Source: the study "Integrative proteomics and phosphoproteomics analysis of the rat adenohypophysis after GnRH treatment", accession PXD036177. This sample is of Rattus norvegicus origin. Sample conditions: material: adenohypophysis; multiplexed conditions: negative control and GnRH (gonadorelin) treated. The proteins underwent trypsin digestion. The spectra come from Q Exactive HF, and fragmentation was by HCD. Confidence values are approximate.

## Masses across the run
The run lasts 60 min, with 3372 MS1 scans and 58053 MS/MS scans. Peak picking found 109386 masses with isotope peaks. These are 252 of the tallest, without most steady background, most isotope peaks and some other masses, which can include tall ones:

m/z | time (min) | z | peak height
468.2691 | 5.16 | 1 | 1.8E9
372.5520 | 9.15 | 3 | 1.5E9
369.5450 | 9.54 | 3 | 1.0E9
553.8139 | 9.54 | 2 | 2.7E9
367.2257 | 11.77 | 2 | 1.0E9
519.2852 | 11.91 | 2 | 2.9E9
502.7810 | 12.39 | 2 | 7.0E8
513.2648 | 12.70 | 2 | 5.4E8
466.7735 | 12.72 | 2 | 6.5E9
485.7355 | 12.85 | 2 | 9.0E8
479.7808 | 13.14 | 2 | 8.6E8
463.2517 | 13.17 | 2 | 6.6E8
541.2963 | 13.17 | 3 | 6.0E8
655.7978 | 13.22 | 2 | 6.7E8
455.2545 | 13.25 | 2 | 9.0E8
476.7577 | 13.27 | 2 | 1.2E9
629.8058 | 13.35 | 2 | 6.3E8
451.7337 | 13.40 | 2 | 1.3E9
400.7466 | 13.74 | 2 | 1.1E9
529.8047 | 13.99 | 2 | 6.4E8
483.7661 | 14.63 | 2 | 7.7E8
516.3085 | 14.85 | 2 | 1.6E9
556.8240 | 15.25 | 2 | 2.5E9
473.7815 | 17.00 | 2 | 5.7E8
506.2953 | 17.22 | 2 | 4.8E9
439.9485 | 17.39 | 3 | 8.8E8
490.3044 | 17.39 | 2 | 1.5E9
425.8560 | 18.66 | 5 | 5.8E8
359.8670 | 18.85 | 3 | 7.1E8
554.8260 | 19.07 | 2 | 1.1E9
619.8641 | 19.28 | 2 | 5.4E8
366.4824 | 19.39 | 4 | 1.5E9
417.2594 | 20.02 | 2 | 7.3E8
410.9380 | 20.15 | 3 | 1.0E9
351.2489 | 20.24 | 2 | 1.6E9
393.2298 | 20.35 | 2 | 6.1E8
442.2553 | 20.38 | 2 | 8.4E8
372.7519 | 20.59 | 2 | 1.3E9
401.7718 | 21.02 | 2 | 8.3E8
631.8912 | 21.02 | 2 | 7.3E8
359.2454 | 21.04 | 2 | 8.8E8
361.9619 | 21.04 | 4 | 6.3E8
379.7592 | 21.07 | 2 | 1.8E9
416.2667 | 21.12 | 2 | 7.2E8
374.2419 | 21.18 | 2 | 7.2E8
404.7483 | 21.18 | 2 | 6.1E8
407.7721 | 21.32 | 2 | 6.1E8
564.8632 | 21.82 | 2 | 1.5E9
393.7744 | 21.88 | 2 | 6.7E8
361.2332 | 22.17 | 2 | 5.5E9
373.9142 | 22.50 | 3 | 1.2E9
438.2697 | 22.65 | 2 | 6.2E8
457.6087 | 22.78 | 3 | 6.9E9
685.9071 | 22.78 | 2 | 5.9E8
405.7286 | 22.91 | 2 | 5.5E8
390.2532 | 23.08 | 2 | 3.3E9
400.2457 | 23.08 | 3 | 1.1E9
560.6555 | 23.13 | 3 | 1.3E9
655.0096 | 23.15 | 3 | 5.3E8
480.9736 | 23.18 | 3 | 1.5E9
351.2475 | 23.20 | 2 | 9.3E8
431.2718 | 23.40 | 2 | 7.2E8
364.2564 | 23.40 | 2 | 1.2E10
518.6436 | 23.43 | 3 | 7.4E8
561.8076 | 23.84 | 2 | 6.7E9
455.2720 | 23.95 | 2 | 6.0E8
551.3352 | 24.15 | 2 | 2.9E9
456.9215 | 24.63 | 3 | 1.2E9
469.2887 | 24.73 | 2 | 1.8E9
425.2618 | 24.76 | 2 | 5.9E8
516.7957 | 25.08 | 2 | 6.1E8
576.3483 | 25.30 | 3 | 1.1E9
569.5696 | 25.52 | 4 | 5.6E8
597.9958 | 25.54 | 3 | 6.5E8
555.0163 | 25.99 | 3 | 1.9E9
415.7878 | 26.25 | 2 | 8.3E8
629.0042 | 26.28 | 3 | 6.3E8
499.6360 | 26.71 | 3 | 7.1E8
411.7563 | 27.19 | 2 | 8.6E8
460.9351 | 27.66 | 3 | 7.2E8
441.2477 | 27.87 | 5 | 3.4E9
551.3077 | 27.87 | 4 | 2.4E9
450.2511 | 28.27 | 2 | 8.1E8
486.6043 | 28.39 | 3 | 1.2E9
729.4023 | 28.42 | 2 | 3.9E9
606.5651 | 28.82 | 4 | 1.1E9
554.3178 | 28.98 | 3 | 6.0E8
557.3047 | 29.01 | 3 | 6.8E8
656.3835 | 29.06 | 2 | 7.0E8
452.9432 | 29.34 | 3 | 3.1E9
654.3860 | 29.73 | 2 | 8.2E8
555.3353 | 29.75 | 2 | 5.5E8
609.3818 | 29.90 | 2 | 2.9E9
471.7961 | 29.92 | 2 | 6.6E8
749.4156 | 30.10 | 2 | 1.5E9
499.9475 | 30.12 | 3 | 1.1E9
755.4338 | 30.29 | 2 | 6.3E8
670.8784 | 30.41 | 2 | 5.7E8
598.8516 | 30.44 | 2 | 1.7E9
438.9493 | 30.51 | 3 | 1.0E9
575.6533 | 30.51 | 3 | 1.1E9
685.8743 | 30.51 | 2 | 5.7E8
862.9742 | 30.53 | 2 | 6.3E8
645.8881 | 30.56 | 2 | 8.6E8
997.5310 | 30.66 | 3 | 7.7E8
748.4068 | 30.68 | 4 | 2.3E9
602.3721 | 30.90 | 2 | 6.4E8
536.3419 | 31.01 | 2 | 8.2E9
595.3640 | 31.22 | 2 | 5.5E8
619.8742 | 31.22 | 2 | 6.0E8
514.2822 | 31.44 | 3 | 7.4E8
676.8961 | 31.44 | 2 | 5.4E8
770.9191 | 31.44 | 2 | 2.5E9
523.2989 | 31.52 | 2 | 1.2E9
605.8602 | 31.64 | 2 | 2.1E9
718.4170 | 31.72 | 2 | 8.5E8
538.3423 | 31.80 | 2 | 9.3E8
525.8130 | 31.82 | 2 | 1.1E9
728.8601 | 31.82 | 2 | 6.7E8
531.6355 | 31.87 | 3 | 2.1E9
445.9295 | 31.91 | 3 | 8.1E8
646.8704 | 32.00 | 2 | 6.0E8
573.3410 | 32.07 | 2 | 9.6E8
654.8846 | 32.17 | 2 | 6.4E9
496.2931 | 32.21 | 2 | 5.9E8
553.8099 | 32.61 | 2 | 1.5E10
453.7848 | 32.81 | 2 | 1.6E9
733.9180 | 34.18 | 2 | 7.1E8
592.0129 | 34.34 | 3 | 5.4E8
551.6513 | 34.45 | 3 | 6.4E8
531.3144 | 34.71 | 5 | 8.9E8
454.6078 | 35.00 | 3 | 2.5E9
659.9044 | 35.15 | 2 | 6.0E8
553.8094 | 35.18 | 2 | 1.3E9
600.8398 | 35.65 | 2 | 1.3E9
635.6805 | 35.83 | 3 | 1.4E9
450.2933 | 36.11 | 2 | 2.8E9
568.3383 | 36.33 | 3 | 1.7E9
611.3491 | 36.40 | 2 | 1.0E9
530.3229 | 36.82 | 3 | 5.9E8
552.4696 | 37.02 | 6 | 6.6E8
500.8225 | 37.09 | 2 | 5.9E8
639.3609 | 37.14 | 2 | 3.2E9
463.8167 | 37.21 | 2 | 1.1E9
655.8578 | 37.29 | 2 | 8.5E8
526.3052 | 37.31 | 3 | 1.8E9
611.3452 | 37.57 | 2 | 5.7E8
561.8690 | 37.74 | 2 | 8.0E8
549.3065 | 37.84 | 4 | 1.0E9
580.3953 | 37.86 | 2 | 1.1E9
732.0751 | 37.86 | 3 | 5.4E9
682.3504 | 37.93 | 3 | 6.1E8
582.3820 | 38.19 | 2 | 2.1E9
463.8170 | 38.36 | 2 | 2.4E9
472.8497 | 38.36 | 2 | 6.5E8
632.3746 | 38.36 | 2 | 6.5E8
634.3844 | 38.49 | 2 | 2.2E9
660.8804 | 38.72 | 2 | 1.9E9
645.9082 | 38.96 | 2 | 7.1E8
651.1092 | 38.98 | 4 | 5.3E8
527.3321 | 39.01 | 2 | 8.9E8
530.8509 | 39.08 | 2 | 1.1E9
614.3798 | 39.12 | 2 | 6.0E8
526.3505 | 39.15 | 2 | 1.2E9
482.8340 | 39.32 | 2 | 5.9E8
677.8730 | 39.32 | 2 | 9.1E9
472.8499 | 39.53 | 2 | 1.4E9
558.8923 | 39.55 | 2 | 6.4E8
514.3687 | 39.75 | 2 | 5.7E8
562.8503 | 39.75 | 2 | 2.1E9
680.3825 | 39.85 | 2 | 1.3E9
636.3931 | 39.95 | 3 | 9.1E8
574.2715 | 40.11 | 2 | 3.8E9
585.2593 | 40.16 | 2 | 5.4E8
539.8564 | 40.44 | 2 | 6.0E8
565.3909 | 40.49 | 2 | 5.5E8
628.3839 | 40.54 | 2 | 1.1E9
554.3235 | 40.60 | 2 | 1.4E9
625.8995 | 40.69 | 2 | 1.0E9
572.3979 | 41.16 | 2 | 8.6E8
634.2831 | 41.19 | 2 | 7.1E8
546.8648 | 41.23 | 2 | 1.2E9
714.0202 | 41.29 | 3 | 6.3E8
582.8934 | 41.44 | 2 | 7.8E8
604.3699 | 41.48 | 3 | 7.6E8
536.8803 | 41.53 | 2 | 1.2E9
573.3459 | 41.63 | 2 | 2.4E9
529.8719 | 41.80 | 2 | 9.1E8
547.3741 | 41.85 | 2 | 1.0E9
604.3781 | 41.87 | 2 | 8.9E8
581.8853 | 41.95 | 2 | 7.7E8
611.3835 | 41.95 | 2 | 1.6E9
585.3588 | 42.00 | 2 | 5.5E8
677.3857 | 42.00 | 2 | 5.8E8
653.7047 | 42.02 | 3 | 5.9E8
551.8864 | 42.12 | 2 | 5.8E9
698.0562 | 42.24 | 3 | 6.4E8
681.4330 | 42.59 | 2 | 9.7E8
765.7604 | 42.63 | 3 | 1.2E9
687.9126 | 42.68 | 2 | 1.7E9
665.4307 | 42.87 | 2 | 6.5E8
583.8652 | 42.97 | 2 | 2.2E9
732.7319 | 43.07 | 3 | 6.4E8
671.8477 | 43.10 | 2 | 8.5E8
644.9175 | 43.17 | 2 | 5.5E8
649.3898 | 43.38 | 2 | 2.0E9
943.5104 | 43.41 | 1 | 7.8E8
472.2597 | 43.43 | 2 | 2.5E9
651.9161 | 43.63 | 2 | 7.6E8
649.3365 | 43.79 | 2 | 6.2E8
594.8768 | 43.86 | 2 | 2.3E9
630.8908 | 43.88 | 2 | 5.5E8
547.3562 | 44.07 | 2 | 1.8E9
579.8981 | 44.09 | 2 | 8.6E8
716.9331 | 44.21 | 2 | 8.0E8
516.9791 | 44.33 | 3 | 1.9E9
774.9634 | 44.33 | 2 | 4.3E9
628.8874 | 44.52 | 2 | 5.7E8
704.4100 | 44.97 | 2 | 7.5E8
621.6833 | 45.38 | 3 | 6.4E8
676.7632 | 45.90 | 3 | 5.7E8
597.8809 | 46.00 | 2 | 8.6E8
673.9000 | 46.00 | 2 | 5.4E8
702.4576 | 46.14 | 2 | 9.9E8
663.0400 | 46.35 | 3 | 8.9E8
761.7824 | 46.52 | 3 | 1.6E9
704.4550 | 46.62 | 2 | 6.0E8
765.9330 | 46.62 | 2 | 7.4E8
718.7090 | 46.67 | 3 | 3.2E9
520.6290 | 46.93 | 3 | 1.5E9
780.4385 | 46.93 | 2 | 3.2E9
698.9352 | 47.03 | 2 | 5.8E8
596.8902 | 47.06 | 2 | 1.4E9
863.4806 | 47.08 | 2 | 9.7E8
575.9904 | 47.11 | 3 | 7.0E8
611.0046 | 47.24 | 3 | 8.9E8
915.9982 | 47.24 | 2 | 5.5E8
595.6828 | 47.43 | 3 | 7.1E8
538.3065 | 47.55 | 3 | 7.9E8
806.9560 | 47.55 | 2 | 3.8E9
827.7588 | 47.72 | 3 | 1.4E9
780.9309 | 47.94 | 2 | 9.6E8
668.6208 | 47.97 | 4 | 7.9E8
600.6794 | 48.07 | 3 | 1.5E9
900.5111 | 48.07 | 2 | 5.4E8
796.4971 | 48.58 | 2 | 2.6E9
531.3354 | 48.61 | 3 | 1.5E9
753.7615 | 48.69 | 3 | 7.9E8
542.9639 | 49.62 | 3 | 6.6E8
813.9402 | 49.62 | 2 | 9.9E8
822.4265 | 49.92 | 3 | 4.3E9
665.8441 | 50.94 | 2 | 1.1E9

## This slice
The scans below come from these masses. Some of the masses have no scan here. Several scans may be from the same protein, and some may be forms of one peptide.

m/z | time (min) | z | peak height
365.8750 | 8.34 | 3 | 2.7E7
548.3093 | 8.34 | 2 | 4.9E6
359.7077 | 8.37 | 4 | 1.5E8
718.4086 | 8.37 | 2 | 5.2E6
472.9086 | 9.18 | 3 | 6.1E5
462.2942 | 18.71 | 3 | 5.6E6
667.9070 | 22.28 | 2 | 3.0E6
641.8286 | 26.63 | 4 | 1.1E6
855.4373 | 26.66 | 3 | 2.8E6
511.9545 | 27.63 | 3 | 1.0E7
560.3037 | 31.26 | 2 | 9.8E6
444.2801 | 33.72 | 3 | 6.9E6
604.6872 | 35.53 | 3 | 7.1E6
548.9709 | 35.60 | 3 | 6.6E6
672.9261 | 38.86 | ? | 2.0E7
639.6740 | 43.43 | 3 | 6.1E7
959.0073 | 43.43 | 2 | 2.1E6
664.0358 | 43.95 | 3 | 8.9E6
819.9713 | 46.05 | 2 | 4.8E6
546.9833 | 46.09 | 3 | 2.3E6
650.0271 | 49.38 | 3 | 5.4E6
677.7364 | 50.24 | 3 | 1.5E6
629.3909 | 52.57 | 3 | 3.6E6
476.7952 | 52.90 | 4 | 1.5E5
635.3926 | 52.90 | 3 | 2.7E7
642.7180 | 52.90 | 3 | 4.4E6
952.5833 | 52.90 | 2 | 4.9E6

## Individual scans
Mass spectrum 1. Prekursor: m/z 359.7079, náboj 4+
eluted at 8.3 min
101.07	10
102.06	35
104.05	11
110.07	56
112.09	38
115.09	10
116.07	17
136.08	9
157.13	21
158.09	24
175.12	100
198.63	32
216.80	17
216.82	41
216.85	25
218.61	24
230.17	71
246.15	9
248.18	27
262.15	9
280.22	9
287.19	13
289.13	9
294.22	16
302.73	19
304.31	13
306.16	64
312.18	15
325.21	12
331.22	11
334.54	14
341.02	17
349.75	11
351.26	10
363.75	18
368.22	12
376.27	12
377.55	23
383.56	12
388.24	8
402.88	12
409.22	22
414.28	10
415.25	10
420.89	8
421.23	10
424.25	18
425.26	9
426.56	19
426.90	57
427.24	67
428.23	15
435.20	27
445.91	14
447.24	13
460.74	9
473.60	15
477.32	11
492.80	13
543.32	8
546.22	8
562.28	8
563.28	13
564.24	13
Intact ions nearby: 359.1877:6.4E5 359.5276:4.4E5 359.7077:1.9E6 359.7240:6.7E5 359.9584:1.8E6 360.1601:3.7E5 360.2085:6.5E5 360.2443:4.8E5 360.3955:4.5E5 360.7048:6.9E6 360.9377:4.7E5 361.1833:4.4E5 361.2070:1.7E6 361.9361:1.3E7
Top candidate: [TMT6plex]-K[TMT6plex]REEEMR
Match probability: 98%
Ion assignments: 102.06 (E immonium), 104.05 (M immonium), 112.09 (R-NH3 immonium), 158.09 (y_1-NH3), 175.12 (y_1), 230.17 (intact tag), 289.13 (y_2-NH3), 294.22 (b_1++), 306.16 (y_2), 334.54 (b_4+++), 363.75 (b_2-NH3++), 377.55 (b_5+++), 435.20 (y_3), 492.80 (b_4-NH3++), 564.24 (y_4)

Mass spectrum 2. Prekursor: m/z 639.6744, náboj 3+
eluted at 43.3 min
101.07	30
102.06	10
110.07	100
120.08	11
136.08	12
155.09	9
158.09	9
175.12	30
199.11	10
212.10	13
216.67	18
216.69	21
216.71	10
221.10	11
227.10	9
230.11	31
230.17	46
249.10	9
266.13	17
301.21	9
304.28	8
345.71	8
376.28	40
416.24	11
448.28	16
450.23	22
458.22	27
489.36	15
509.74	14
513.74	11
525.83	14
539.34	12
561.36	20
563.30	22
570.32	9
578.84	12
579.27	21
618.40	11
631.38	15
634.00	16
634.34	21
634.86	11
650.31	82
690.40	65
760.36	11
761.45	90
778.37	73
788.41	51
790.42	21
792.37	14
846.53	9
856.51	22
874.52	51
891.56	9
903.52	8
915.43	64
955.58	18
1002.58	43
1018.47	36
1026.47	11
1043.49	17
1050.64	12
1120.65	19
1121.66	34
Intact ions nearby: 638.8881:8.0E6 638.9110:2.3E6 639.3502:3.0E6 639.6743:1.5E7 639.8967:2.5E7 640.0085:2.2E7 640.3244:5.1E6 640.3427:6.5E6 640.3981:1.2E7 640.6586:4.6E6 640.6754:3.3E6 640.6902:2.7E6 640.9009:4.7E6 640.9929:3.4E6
Top candidate: [TMT6plex]-AFLEALQHQAETSSR
Match probability: 99%
Ion assignments: 101.07 (Q immonium), 102.06 (E immonium), 110.07 (H immonium), 120.08 (F immonium), 158.09 (y_1-NH3), 175.12 (y_1), 230.17 (intact tag), 266.13 (int QH), 301.21 (b_1), 448.28 (b_2), 450.23 (y_4), 458.22 (y_8++), 513.74 (y_9-NH3++), 561.36 (b_3), 570.32 (b_8++), 579.27 (y_5), 634.00 (precursor-NH3+++), 634.34 (b_9++), 650.31 (y_6), 690.40 (b_4), 760.36 (y_7-H2O), 761.45 (b_5), 778.37 (y_7), 846.53 (a_6), 856.51 (b_6-H2O), 874.52 (b_6), 915.43 (y_8), 1002.58 (b_7), 1026.47 (y_9-NH3), 1043.49 (y_9)
Further peaks fit a co-eluting peptide: [TMT6plex]-ADFPAGIPEC[Carbamidomethyl]GTDALR [z=3] - 563.30 (b_3), 788.41 (b_6), 792.37 (y_7), 1018.47 (y_9)

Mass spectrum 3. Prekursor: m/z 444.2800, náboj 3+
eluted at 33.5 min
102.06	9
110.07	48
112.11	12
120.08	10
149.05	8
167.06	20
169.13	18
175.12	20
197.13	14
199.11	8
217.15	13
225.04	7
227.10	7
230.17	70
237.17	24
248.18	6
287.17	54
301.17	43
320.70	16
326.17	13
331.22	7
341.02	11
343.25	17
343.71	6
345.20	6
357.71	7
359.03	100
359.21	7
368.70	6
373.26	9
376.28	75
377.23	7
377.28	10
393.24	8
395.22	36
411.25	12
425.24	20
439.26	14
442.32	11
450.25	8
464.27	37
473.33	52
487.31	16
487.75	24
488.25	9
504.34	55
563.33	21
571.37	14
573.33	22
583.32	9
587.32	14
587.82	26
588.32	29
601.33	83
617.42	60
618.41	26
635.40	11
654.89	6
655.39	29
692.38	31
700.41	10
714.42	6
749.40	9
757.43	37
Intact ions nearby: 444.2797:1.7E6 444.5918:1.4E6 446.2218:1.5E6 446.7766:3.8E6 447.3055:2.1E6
Top candidate: [TMT6plex]-FSHILQK[TMT6plex]
Match probability: 95%
Ion assignments: 110.07 (H immonium), 120.08 (F immonium), 230.17 (intact tag), 301.17 (b_3++), 357.71 (b_4++), 376.28 (y_1), 464.27 (b_2), 504.34 (y_2), 573.33 (a_3), 583.32 (b_3-H2O), 601.33 (b_3), 617.42 (y_3), 714.42 (b_4)

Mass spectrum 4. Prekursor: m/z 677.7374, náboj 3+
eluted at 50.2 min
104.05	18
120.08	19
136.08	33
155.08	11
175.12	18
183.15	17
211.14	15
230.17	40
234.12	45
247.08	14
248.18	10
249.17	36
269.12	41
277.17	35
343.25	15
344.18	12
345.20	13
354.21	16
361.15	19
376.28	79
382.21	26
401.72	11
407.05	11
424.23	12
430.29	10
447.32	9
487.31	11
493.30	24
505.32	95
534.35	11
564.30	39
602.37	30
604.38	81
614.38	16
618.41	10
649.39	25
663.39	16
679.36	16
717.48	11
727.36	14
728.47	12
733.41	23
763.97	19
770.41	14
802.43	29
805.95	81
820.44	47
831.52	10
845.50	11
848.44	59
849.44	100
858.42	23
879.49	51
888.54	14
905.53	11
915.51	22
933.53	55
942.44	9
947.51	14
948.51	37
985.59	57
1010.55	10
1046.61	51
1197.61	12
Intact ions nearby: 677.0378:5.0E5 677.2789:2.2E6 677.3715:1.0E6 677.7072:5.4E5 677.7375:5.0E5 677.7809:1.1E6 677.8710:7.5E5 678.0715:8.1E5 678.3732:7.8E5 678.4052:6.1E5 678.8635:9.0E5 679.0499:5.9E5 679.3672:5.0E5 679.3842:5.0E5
Top candidate: [TMT6plex]-QFVESLLPGNLVEK[TMT6plex]
Match probability: 99%
Ion assignments: 120.08 (F immonium), 230.17 (intact tag), 269.12 (int PGN), 376.28 (y_1), 382.21 (int LPGN), 487.31 (y_2-H2O), 493.30 (y_7++), 505.32 (y_2), 604.38 (y_3), 717.48 (y_4), 733.41 (b_4), 802.43 (b_5-H2O), 820.44 (b_5), 831.52 (y_5), 888.54 (y_6), 905.53 (a_6), 915.51 (b_6-H2O), 933.53 (b_6), 985.59 (y_7), 1046.61 (b_7)

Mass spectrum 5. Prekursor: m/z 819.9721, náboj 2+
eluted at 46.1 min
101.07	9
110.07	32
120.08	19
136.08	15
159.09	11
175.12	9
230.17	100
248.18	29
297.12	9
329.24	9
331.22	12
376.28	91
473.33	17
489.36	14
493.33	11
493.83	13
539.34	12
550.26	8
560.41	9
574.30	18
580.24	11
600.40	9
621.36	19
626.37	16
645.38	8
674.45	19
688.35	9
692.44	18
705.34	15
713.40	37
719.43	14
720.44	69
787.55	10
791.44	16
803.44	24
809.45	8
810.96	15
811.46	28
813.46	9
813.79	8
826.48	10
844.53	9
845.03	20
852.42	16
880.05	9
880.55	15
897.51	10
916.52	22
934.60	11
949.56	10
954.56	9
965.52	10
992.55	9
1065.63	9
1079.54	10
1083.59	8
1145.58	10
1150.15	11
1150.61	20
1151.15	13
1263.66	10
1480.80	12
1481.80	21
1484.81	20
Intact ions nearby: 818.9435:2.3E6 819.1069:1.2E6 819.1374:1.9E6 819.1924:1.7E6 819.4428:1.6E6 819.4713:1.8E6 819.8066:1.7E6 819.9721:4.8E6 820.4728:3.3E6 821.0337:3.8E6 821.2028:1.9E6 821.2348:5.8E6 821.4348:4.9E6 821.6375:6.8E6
Top candidate: [TMT6plex]-TNEMFINAIK[TMT6plex]
Match probability: 99%
Ion assignments: 120.08 (F immonium), 230.17 (intact tag), 331.22 (b_1), 376.28 (y_1), 489.36 (y_2), 560.41 (y_3), 574.30 (b_3), 674.45 (y_4), 705.34 (b_4), 810.96 (precursor-H2O++), 811.46 (precursor-NH3++), 852.42 (b_5), 934.60 (y_6), 1065.63 (y_7), 1079.54 (b_7), 1263.66 (b_9)

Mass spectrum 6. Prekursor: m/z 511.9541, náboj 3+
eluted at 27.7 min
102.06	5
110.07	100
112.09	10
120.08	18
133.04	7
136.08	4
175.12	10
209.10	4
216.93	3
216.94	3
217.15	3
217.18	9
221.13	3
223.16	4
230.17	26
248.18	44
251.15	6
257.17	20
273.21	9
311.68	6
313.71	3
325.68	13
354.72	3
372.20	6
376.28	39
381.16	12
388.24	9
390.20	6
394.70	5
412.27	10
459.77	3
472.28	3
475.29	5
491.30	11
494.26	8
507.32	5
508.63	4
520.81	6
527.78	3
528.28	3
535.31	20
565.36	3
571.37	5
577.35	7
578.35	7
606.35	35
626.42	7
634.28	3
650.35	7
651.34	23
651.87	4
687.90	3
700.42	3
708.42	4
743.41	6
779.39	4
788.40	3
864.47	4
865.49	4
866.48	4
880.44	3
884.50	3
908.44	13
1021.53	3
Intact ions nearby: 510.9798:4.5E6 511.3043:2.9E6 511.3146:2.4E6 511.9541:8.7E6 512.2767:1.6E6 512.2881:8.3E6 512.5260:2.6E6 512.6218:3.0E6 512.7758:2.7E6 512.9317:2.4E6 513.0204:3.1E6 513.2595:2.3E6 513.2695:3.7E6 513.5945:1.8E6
Top candidate: [TMT6plex]-C[Trioxidation]LREEIHK[TMT6plex]
Match probability: 90%
Ion assignments: 102.06 (E immonium), 110.07 (H immonium), 112.09 (R-NH3 immonium), 230.17 (intact tag), 257.17 (y_2++), 313.71 (y_3++), 325.68 (b_3++), 376.28 (y_1), 381.16 (b_1), 390.20 (b_4++), 520.81 (y_6++), 528.28 (int LREE), 577.35 (y_7++), 626.42 (y_3), 650.35 (b_3), 779.39 (b_4), 866.48 (y_5-H2O), 880.44 (a_5), 884.50 (y_5), 908.44 (b_5), 1021.53 (b_6)

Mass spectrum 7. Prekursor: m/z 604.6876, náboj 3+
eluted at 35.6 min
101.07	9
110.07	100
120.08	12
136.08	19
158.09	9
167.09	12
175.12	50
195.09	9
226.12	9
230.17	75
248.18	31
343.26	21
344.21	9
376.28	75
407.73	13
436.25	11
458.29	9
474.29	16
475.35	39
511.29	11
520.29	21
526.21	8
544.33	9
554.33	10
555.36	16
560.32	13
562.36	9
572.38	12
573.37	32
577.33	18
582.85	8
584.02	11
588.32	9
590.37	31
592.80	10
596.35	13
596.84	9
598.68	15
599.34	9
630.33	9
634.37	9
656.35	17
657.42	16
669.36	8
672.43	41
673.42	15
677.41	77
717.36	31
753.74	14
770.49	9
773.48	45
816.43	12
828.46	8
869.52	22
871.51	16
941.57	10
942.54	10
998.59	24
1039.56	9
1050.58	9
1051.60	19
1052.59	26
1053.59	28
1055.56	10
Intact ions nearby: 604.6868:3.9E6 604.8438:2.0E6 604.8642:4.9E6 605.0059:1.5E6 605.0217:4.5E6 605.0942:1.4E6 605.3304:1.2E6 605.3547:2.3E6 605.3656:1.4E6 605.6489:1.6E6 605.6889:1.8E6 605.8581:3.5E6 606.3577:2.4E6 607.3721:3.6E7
Top candidate: [TMT6plex]-LMVVTPAGHSDVK[TMT6plex]
Match probability: 99%
Ion assignments: 110.07 (H immonium), 167.09 (int GH-CO), 195.09 (int GH), 226.12 (int PAG), 230.17 (intact tag), 343.26 (b_1), 376.28 (y_1), 407.73 (y_5++), 436.25 (y_6++), 474.29 (b_2), 475.35 (y_2), 511.29 (y_8-H2O++), 520.29 (y_8++), 573.37 (b_3), 590.37 (y_3), 598.68 (precursor-H2O+++), 669.36 (b_11++), 672.43 (b_4), 677.41 (y_4), 773.48 (b_5), 941.57 (b_7), 998.59 (b_8), 1039.56 (y_8)

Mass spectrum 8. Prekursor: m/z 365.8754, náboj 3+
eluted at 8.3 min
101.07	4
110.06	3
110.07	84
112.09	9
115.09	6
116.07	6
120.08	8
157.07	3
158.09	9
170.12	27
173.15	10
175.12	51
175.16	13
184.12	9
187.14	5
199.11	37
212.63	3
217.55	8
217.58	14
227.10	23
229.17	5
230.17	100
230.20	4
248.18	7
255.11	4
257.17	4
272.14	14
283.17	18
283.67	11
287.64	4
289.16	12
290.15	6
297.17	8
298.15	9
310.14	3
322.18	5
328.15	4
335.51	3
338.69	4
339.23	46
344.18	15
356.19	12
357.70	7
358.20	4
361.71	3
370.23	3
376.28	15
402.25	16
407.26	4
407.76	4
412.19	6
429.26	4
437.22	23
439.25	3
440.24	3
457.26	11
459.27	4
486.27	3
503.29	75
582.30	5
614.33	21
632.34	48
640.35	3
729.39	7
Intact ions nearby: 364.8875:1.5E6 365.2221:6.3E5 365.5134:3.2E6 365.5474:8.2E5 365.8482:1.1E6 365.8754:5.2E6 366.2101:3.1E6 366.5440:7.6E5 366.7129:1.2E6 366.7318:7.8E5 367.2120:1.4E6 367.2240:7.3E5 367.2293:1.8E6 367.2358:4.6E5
Top candidate: [TMT6plex]-HPETINR
Match probability: 99%
Ion assignments: 110.07 (H immonium), 112.09 (R-NH3 immonium), 158.09 (y_1-NH3), 175.12 (y_1), 184.12 (b_1++), 199.11 (int PE-CO), 227.10 (int PE), 230.17 (intact tag), 272.14 (y_2-NH3), 289.16 (y_2), 297.17 (b_3++), 310.14 (int PET-H2O), 328.15 (int PET), 338.69 (b_4-H2O++), 339.23 (a_1), 344.18 (int ETI), 356.19 (y_6-H2O++), 402.25 (y_3), 486.27 (y_4-NH3), 503.29 (y_4), 614.33 (y_5-H2O), 632.34 (y_5), 729.39 (y_6)

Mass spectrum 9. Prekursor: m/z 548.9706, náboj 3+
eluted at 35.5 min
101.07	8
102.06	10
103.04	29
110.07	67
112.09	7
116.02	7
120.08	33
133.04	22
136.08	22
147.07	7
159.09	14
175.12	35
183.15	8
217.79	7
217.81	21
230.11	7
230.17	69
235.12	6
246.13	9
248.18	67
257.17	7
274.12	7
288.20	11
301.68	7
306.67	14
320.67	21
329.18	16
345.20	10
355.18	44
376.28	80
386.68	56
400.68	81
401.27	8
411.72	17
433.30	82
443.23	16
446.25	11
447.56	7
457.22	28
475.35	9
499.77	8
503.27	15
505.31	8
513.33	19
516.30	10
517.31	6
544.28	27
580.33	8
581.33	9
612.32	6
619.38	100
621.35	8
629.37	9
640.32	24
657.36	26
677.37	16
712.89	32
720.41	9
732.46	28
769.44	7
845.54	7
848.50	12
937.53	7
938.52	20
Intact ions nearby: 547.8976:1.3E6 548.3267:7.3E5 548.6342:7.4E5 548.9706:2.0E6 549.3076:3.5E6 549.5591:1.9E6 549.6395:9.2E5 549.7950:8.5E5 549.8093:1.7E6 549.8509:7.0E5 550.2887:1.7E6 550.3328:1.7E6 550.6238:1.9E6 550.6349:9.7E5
Top candidate: [TMT6plex]-TDGHC[Carbamidomethyl]LIWGK[TMT6plex]
Match probability: 99%
Ion assignments: 110.07 (H immonium), 133.04 (C(cam) immonium), 159.09 (W immonium), 230.17 (intact tag), 246.13 (int C[Carbamidomethyl]L-CO), 274.12 (int C[Carbamidomethyl]L), 301.68 (y_3-NH3++), 320.67 (b_4++), 376.28 (y_1), 400.68 (b_5++), 433.30 (y_2), 446.25 (b_2), 457.22 (b_6++), 503.27 (b_3), 619.38 (y_3), 640.32 (b_4), 732.46 (y_4), 845.54 (y_5)

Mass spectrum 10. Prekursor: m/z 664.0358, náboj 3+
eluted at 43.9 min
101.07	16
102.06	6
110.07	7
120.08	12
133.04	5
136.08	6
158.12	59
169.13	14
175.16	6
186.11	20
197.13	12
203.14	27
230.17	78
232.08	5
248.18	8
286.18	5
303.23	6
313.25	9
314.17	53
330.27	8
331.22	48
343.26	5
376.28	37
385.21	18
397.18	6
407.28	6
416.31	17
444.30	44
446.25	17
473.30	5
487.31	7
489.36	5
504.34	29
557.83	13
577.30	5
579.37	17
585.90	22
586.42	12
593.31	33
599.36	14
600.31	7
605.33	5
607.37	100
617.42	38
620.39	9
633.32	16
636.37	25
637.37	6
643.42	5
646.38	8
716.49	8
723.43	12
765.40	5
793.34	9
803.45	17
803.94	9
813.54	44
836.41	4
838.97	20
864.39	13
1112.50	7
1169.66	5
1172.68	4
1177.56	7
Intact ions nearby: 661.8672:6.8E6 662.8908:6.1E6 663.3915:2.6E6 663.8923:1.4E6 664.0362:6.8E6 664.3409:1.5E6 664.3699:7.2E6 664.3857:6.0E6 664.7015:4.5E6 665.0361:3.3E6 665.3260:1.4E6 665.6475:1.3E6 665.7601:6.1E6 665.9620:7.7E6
Top candidate: unidentified

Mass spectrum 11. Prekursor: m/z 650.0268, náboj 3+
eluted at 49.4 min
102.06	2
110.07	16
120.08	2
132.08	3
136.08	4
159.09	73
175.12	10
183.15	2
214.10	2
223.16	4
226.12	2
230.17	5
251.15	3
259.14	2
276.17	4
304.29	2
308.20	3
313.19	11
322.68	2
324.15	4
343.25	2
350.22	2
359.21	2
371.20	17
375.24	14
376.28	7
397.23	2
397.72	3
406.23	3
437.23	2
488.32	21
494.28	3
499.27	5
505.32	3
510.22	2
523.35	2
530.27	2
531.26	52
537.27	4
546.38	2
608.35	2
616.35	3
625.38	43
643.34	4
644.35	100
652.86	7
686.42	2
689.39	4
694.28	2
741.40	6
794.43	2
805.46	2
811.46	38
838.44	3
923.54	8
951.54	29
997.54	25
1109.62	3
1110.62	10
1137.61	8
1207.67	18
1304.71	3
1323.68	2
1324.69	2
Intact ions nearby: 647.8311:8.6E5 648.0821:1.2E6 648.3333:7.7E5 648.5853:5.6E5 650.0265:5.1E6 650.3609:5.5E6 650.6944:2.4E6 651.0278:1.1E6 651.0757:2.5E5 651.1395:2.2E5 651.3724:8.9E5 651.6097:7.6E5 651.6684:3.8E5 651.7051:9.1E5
Top candidate: [TMT6plex]-EGDLPPLWWHIVTR
Match probability: 99%
Ion assignments: 102.06 (E immonium), 110.07 (H immonium), 159.09 (W immonium), 175.12 (y_1), 223.16 (int HI-CO), 230.17 (intact tag), 251.15 (int HI), 259.14 (y_2-NH3), 276.17 (y_2), 308.20 (int LPP), 313.19 (y_5++), 324.15 (int WH), 350.22 (int HIV), 359.21 (b_1), 375.24 (y_3), 397.23 (y_6-H2O++), 397.72 (y_6-NH3++), 406.23 (y_6++), 437.23 (int WHI), 488.32 (y_4), 494.28 (int PPLW), 499.27 (y_7++), 510.22 (int WWH), 531.26 (b_3), 608.35 (y_5-NH3), 616.35 (a_4), 625.38 (y_5), 644.35 (b_4), 652.86 (y_10++), 741.40 (b_5), 794.43 (y_6-NH3), 811.46 (y_6), 838.44 (b_6), 923.54 (a_7), 951.54 (b_7), 997.54 (y_7), 1109.62 (a_8), 1110.62 (y_8), 1137.61 (b_8), 1207.67 (y_9), 1304.71 (y_10), 1323.68 (b_9), 1324.69 (b_9 isotope)

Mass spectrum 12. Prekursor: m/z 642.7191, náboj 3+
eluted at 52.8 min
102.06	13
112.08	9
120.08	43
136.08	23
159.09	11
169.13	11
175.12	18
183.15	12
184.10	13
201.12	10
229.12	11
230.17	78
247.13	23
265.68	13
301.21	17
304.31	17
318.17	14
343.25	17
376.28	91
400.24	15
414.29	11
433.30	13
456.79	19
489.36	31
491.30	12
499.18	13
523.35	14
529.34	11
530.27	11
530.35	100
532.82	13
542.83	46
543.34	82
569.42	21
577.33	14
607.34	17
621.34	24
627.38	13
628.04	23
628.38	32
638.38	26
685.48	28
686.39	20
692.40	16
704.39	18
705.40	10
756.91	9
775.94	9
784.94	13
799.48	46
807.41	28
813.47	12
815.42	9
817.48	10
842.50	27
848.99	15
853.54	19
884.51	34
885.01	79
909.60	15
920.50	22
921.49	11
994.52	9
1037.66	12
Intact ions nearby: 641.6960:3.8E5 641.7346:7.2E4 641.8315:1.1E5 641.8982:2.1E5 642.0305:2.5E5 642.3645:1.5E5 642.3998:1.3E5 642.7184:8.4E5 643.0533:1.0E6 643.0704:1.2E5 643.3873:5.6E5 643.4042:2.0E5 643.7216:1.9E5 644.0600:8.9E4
Top candidate: no confident match

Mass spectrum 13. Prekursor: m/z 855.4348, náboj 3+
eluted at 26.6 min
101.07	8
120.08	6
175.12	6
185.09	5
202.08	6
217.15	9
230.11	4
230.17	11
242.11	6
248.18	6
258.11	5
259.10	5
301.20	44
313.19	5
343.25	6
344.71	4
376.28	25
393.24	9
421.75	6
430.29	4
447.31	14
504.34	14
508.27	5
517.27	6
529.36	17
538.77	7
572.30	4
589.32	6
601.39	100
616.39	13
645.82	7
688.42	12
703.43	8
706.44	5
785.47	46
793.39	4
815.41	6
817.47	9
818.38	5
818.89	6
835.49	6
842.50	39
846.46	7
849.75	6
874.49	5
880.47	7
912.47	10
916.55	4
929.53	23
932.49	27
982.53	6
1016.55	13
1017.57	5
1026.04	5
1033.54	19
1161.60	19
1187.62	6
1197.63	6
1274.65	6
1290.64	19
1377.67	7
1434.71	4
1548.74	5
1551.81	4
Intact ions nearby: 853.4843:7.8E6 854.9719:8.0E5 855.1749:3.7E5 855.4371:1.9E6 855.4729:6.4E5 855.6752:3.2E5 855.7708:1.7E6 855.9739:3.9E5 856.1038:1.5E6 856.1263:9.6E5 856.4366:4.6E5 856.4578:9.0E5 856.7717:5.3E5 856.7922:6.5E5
Top candidate: [TMT6plex]-LSVSSNDTQESGNSSGPSPGAK[TMT6plex]
Match probability: 99%
Ion assignments: 101.07 (Q immonium), 185.09 (int PS), 202.08 (int SN), 230.11 (int TQ), 230.17 (intact tag), 242.11 (int SGP), 258.11 (int QE), 259.10 (int SGN), 301.20 (y_4++), 343.25 (b_1), 344.71 (y_5++), 376.28 (y_1), 393.24 (y_6++), 421.75 (y_7++), 430.29 (b_2), 447.31 (y_2), 504.34 (y_3), 529.36 (b_3), 601.39 (y_4), 616.39 (b_4), 688.42 (y_5), 703.43 (b_5), 785.47 (y_6), 817.47 (b_6), 842.50 (y_7), 849.75 (precursor-NH3+++), 929.53 (y_8), 932.49 (b_7), 1016.55 (y_9), 1033.54 (b_8), 1161.60 (b_9), 1187.62 (y_11), 1274.65 (y_12), 1290.64 (b_10), 1377.67 (b_11), 1434.71 (b_12), 1548.74 (b_13)

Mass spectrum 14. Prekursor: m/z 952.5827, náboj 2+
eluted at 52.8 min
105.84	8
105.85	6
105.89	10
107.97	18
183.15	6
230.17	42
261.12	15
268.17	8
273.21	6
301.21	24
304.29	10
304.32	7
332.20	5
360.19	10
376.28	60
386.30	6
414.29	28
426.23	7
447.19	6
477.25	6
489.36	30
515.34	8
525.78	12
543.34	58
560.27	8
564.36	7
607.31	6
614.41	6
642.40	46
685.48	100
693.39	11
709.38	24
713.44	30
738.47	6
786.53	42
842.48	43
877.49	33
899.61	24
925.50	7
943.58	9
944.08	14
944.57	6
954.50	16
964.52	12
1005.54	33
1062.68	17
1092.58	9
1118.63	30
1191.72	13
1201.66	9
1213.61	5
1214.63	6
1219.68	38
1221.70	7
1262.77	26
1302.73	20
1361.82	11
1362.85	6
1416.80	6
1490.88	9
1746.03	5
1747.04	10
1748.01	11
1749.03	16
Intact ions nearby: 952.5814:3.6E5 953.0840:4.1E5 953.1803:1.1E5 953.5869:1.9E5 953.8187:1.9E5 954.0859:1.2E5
Top candidate: [TMT6plex]-ALEVAEYLTPVLK[TMT6plex]
Match probability: 99%
Ion assignments: 230.17 (intact tag), 273.21 (a_1), 301.21 (b_1), 376.28 (y_1), 386.30 (a_2), 414.29 (b_2), 489.36 (y_2), 515.34 (a_3), 543.34 (b_3), 614.41 (a_4), 642.40 (b_4), 685.48 (y_4), 713.44 (b_5), 786.53 (y_5), 842.48 (b_6), 899.61 (y_6), 943.58 (precursor-H2O++), 944.08 (precursor-NH3++), 1005.54 (b_7), 1062.68 (y_7), 1118.63 (b_8), 1191.72 (y_8), 1201.66 (b_9-H2O), 1219.68 (b_9), 1262.77 (y_9), 1361.82 (y_10), 1490.88 (y_11)

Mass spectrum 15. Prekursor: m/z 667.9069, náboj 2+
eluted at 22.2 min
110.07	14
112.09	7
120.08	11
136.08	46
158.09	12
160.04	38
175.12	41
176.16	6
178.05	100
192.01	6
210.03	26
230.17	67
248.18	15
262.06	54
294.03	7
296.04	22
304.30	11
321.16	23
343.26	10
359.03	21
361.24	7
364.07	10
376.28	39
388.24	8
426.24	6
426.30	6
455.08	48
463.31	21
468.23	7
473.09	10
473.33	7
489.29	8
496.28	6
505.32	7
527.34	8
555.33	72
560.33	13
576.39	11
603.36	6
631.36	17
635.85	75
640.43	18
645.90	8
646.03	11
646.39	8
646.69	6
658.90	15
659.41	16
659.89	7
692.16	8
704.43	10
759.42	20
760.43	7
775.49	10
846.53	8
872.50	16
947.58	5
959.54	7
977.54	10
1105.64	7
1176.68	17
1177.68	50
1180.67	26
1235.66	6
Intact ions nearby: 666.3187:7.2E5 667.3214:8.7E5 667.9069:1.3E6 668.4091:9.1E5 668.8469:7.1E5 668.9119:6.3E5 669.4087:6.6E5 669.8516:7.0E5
Top candidate: [TMT6plex]-GTTAAQLSK[TMT6plex]
Match probability: 99%
Ion assignments: 230.17 (intact tag), 376.28 (y_1), 388.24 (b_2), 463.31 (y_2), 489.29 (b_3), 560.33 (b_4), 576.39 (y_3), 631.36 (b_5), 658.90 (precursor-H2O++), 759.42 (b_6), 775.49 (y_5), 846.53 (y_6), 872.50 (b_7), 947.58 (y_7), 959.54 (b_8)

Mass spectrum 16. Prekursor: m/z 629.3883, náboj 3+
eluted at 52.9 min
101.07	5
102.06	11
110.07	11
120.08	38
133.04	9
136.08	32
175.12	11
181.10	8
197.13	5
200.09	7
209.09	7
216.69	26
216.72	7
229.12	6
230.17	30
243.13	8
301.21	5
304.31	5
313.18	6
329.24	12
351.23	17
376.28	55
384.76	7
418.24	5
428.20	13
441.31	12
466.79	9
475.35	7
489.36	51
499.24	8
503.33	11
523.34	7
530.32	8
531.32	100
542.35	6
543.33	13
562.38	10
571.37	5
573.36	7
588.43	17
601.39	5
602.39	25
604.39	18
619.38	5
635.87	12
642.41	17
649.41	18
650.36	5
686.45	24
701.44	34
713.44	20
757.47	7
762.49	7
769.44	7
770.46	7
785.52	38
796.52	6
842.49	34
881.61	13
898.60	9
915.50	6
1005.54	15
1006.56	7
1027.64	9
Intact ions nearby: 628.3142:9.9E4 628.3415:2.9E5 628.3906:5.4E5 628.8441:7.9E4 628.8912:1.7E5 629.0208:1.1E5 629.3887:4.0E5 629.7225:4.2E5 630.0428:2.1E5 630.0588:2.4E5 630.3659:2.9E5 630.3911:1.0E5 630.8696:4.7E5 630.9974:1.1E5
Against scan 14, the neutral mass is about 18.01 Da lighter. Shared peaks include that scan's b_1, b_3, b_4, b_5, b_6, b_7, y_1 and y_2. Moved by the same mass: scan 14's y_6 to 881.61.
Top candidate: [TMT6plex]-ALEVAEYLT[Dehydrated]PVLK[TMT6plex]
Match probability: 85%
Ion assignments: 102.06 (E immonium), 136.08 (Y immonium), 230.17 (intact tag), 301.21 (b_1), 376.28 (y_1), 384.76 (y_5++), 441.31 (y_6++), 489.36 (y_2), 543.33 (b_3), 588.43 (y_3), 642.41 (b_4), 713.44 (b_5), 842.49 (b_6), 881.61 (y_6), 1005.54 (b_7), 1027.64 (y_7-NH3)

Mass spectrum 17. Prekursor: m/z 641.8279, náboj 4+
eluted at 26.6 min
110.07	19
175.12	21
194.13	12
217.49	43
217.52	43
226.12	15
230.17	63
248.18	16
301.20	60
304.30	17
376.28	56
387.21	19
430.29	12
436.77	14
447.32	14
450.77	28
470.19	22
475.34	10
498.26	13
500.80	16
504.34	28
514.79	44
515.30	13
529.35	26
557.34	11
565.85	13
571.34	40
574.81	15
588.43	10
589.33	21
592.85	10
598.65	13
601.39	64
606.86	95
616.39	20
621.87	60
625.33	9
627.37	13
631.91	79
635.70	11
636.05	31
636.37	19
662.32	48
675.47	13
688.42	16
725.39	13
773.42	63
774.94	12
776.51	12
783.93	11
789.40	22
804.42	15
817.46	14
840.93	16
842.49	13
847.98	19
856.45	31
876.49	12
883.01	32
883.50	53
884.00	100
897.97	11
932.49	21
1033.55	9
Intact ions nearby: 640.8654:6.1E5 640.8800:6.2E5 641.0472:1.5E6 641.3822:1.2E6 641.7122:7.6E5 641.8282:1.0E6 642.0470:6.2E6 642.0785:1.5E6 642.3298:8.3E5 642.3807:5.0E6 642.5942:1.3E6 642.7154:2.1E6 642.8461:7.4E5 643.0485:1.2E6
The same neutral mass as scan 13, at another charge and at about the same time. Shared peaks include scan 13's b_8, y_1, y_2, y_3, y_4, y_4++, y_5 and y_7.
Top candidate: [TMT6plex]-LSVSSNDTQESGNSSGPSPGAK[TMT6plex]
Match probability: 99%
Ion assignments: 226.12 (int PGA), 230.17 (intact tag), 301.20 (y_4++), 376.28 (y_1), 430.29 (b_2), 447.32 (y_2), 504.34 (y_3), 529.35 (b_3), 601.39 (y_4), 616.39 (b_4), 688.42 (y_5), 817.46 (b_6), 842.49 (y_7), 932.49 (b_7), 1033.55 (b_8)

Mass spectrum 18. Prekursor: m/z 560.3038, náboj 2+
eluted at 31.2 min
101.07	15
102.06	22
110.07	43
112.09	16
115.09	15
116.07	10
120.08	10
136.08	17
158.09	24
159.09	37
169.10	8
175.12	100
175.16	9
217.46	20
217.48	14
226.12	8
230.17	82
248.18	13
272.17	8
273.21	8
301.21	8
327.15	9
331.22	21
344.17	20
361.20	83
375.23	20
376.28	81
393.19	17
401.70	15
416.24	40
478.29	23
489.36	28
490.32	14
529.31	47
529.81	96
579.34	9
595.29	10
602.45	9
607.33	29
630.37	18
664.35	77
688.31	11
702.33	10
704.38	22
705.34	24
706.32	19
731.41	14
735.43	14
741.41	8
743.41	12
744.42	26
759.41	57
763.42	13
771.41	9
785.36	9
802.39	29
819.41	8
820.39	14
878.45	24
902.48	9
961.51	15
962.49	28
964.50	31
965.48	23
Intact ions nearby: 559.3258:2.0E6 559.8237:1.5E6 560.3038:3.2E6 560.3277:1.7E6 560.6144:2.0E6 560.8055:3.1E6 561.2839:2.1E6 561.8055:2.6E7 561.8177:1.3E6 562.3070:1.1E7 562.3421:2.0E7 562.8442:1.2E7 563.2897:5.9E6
Top candidate: [TMT6plex]-ADITEWR
Match probability: 99%
Ion assignments: 102.06 (E immonium), 112.09 (R-NH3 immonium), 158.09 (y_1-NH3), 159.09 (W immonium), 175.12 (y_1), 230.17 (intact tag), 273.21 (a_1), 301.21 (b_1), 344.17 (y_2-NH3), 361.20 (y_2), 401.70 (y_6-NH3++), 416.24 (b_2), 630.37 (b_4), 704.38 (y_5), 731.41 (a_5), 741.41 (b_5-H2O), 759.41 (b_5), 819.41 (y_6)

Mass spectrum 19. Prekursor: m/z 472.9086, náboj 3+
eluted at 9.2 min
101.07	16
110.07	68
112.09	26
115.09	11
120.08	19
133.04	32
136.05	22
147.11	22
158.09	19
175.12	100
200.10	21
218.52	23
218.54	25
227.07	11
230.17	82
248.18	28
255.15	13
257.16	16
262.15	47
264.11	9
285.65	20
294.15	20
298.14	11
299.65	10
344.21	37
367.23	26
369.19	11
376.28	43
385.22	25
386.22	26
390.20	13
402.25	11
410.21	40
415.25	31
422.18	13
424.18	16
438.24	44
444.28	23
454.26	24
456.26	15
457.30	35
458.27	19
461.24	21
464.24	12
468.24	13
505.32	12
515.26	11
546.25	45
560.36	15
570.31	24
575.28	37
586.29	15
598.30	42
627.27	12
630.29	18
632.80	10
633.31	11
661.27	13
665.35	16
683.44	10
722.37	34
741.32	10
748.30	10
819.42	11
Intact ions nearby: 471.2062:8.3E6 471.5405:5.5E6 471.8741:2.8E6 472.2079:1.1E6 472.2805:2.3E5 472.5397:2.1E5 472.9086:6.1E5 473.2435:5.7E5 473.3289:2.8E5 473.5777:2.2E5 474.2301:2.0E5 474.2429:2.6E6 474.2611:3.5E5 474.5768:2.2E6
Top candidate: [TMT6plex]-C[Carbamidomethyl]AHPGC[Carbamidomethyl]EK[TMT6plex]
Match probability: 99%
Ion assignments: 110.07 (H immonium), 133.04 (C(cam) immonium), 230.17 (intact tag), 299.65 (b_3++), 376.28 (y_1), 390.20 (b_1), 410.21 (y_5++), 461.24 (b_2), 505.32 (y_2), 570.31 (a_3), 598.30 (b_3), 665.35 (y_3), 722.37 (y_4), 819.42 (y_5)

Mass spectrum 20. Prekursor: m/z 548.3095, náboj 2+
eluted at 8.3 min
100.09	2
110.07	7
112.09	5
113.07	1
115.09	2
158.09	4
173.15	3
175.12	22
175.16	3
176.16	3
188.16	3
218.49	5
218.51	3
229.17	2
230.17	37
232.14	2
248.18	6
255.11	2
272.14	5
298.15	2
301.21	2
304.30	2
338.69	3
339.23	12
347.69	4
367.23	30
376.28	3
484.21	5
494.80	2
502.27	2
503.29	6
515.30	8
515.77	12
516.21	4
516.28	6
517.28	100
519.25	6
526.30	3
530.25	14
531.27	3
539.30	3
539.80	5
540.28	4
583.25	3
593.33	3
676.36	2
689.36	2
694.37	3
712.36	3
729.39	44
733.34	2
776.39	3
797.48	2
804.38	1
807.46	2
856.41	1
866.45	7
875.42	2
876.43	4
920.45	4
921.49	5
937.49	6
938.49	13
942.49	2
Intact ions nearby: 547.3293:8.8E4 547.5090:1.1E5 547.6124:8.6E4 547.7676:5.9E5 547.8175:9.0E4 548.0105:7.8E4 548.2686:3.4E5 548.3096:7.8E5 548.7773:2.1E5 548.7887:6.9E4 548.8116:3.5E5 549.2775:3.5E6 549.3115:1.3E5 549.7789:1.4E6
Same neutral mass as scan 8, in a different charge state and at about the same time. Recurring here: scan 8's y_1, y_4 and y_6.
Top candidate: [TMT6plex]-HPETINR
Match probability: 95%
Ion assignments: 110.07 (H immonium), 112.09 (R-NH3 immonium), 158.09 (y_1-NH3), 175.12 (y_1), 230.17 (intact tag), 272.14 (y_2-NH3), 338.69 (b_4-H2O++), 339.23 (a_1), 347.69 (b_4++), 367.23 (b_1), 503.29 (y_4), 539.30 (precursor-H2O++), 539.80 (precursor-NH3++), 593.33 (b_3), 676.36 (b_4-H2O), 694.37 (b_4), 712.36 (y_6-NH3), 729.39 (y_6), 807.46 (b_5)

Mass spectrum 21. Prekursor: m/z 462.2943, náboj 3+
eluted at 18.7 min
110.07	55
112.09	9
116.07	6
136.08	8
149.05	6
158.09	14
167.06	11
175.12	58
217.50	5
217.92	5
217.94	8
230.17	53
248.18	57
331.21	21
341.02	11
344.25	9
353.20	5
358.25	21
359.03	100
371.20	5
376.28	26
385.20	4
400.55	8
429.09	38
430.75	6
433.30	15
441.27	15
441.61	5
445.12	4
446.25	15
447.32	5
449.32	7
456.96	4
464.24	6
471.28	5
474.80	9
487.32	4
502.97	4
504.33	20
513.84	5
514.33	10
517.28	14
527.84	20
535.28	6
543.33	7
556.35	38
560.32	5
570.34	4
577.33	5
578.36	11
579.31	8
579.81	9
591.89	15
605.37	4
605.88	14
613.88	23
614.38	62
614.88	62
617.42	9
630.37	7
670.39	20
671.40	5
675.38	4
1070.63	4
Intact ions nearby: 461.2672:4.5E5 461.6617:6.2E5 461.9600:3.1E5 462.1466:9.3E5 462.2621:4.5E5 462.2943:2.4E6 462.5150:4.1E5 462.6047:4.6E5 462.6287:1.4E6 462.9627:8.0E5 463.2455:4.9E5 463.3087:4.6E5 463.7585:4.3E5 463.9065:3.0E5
Top candidate: [TMT6plex]-QK[TMT6plex]PIEGVR
Match probability: 95%
Ion assignments: 112.09 (R-NH3 immonium), 158.09 (y_1-NH3), 175.12 (y_1), 230.17 (intact tag), 331.21 (y_3), 358.25 (b_2++), 514.33 (y_7++), 527.84 (b_5++), 556.35 (b_6++), 605.88 (b_7++), 670.39 (y_6)

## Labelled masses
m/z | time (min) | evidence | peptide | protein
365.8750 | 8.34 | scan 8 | [TMT6plex]-HPETINR | Arfgef1
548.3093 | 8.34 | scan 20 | [TMT6plex]-HPETINR | Arfgef1
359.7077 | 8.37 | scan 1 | [TMT6plex]-K[TMT6plex]REEEMR | Tmed10
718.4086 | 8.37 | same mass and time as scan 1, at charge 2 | [TMT6plex]-K[TMT6plex]REEEMR | Tmed10
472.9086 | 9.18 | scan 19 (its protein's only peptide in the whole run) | [TMT6plex]-C[Carbamidomethyl]AHPGC[Carbamidomethyl]EK[TMT6plex] | Znf384 (rests on one peptide)
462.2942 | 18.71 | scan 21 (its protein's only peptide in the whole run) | [TMT6plex]-QK[TMT6plex]PIEGVR | Nubpl (rests on one peptide)
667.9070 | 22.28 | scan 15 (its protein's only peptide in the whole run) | [TMT6plex]-GTTAAQLSK[TMT6plex] | Serpinb1a (rests on one peptide)
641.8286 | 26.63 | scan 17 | [TMT6plex]-LSVSSNDTQESGNSSGPSPGAK[TMT6plex] | Arfgef1
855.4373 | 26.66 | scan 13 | [TMT6plex]-LSVSSNDTQESGNSSGPSPGAK[TMT6plex] | Arfgef1
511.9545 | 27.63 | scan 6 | [TMT6plex]-C[Trioxidation]LREEIHK[TMT6plex] | Tmed10
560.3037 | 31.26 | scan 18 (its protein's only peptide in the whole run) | [TMT6plex]-ADITEWR | Meltf (rests on one peptide)
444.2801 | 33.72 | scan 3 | [TMT6plex]-FSHILQK[TMT6plex] | Arfgef1 (or a close relative)
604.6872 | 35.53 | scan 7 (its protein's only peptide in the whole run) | [TMT6plex]-LMVVTPAGHSDVK[TMT6plex] | Gtf2h4 (rests on one peptide)
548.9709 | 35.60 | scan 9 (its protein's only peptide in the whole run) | [TMT6plex]-TDGHC[Carbamidomethyl]LIWGK[TMT6plex] | Dhcr7 (rests on one peptide)
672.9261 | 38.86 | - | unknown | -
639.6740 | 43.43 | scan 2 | [TMT6plex]-AFLEALQHQAETSSR | Trap1
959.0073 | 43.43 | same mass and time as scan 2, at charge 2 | [TMT6plex]-AFLEALQHQAETSSR | Trap1
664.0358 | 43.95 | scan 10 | unknown | -
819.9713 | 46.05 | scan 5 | [TMT6plex]-TNEMFINAIK[TMT6plex] | Arfgef1
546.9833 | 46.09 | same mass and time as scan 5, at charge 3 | [TMT6plex]-TNEMFINAIK[TMT6plex] | Arfgef1
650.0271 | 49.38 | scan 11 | [TMT6plex]-EGDLPPLWWHIVTR | Ndufb9
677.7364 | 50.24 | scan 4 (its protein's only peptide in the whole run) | [TMT6plex]-QFVESLLPGNLVEK[TMT6plex] | Dnajc16 (rests on one peptide)
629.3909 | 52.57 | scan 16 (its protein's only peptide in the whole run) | [TMT6plex]-ALEVAEYLT[Dehydrated]PVLK[TMT6plex] | Atg3 (rests on one peptide)
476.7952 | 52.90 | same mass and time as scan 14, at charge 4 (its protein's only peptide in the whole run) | [TMT6plex]-ALEVAEYLTPVLK[TMT6plex] | Atg3 (rests on one peptide)
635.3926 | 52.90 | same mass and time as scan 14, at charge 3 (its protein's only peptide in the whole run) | [TMT6plex]-ALEVAEYLTPVLK[TMT6plex] | Atg3 (rests on one peptide)
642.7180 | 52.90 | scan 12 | unknown | -
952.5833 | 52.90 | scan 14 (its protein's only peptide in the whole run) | [TMT6plex]-ALEVAEYLTPVLK[TMT6plex] | Atg3 (rests on one peptide)

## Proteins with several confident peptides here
- Scans 1 and 6: 2 peptides of Transmembrane emp24 domain-containing protein 10 (Tmed10, Q63584). These scans cover residues 43-50 and 170-176 of its 219 residues.
- Scans 3, 5, 8, 13, 17 and 20: 4 peptides of Brefeldin A-inhibited guanine nucleotide-exchange protein 1 (Arfgef1, D4A631). These scans cover residues 390-418, 470-479 and 652-658 of its 1846 residues. 1 of the peptides could also come from a close relative.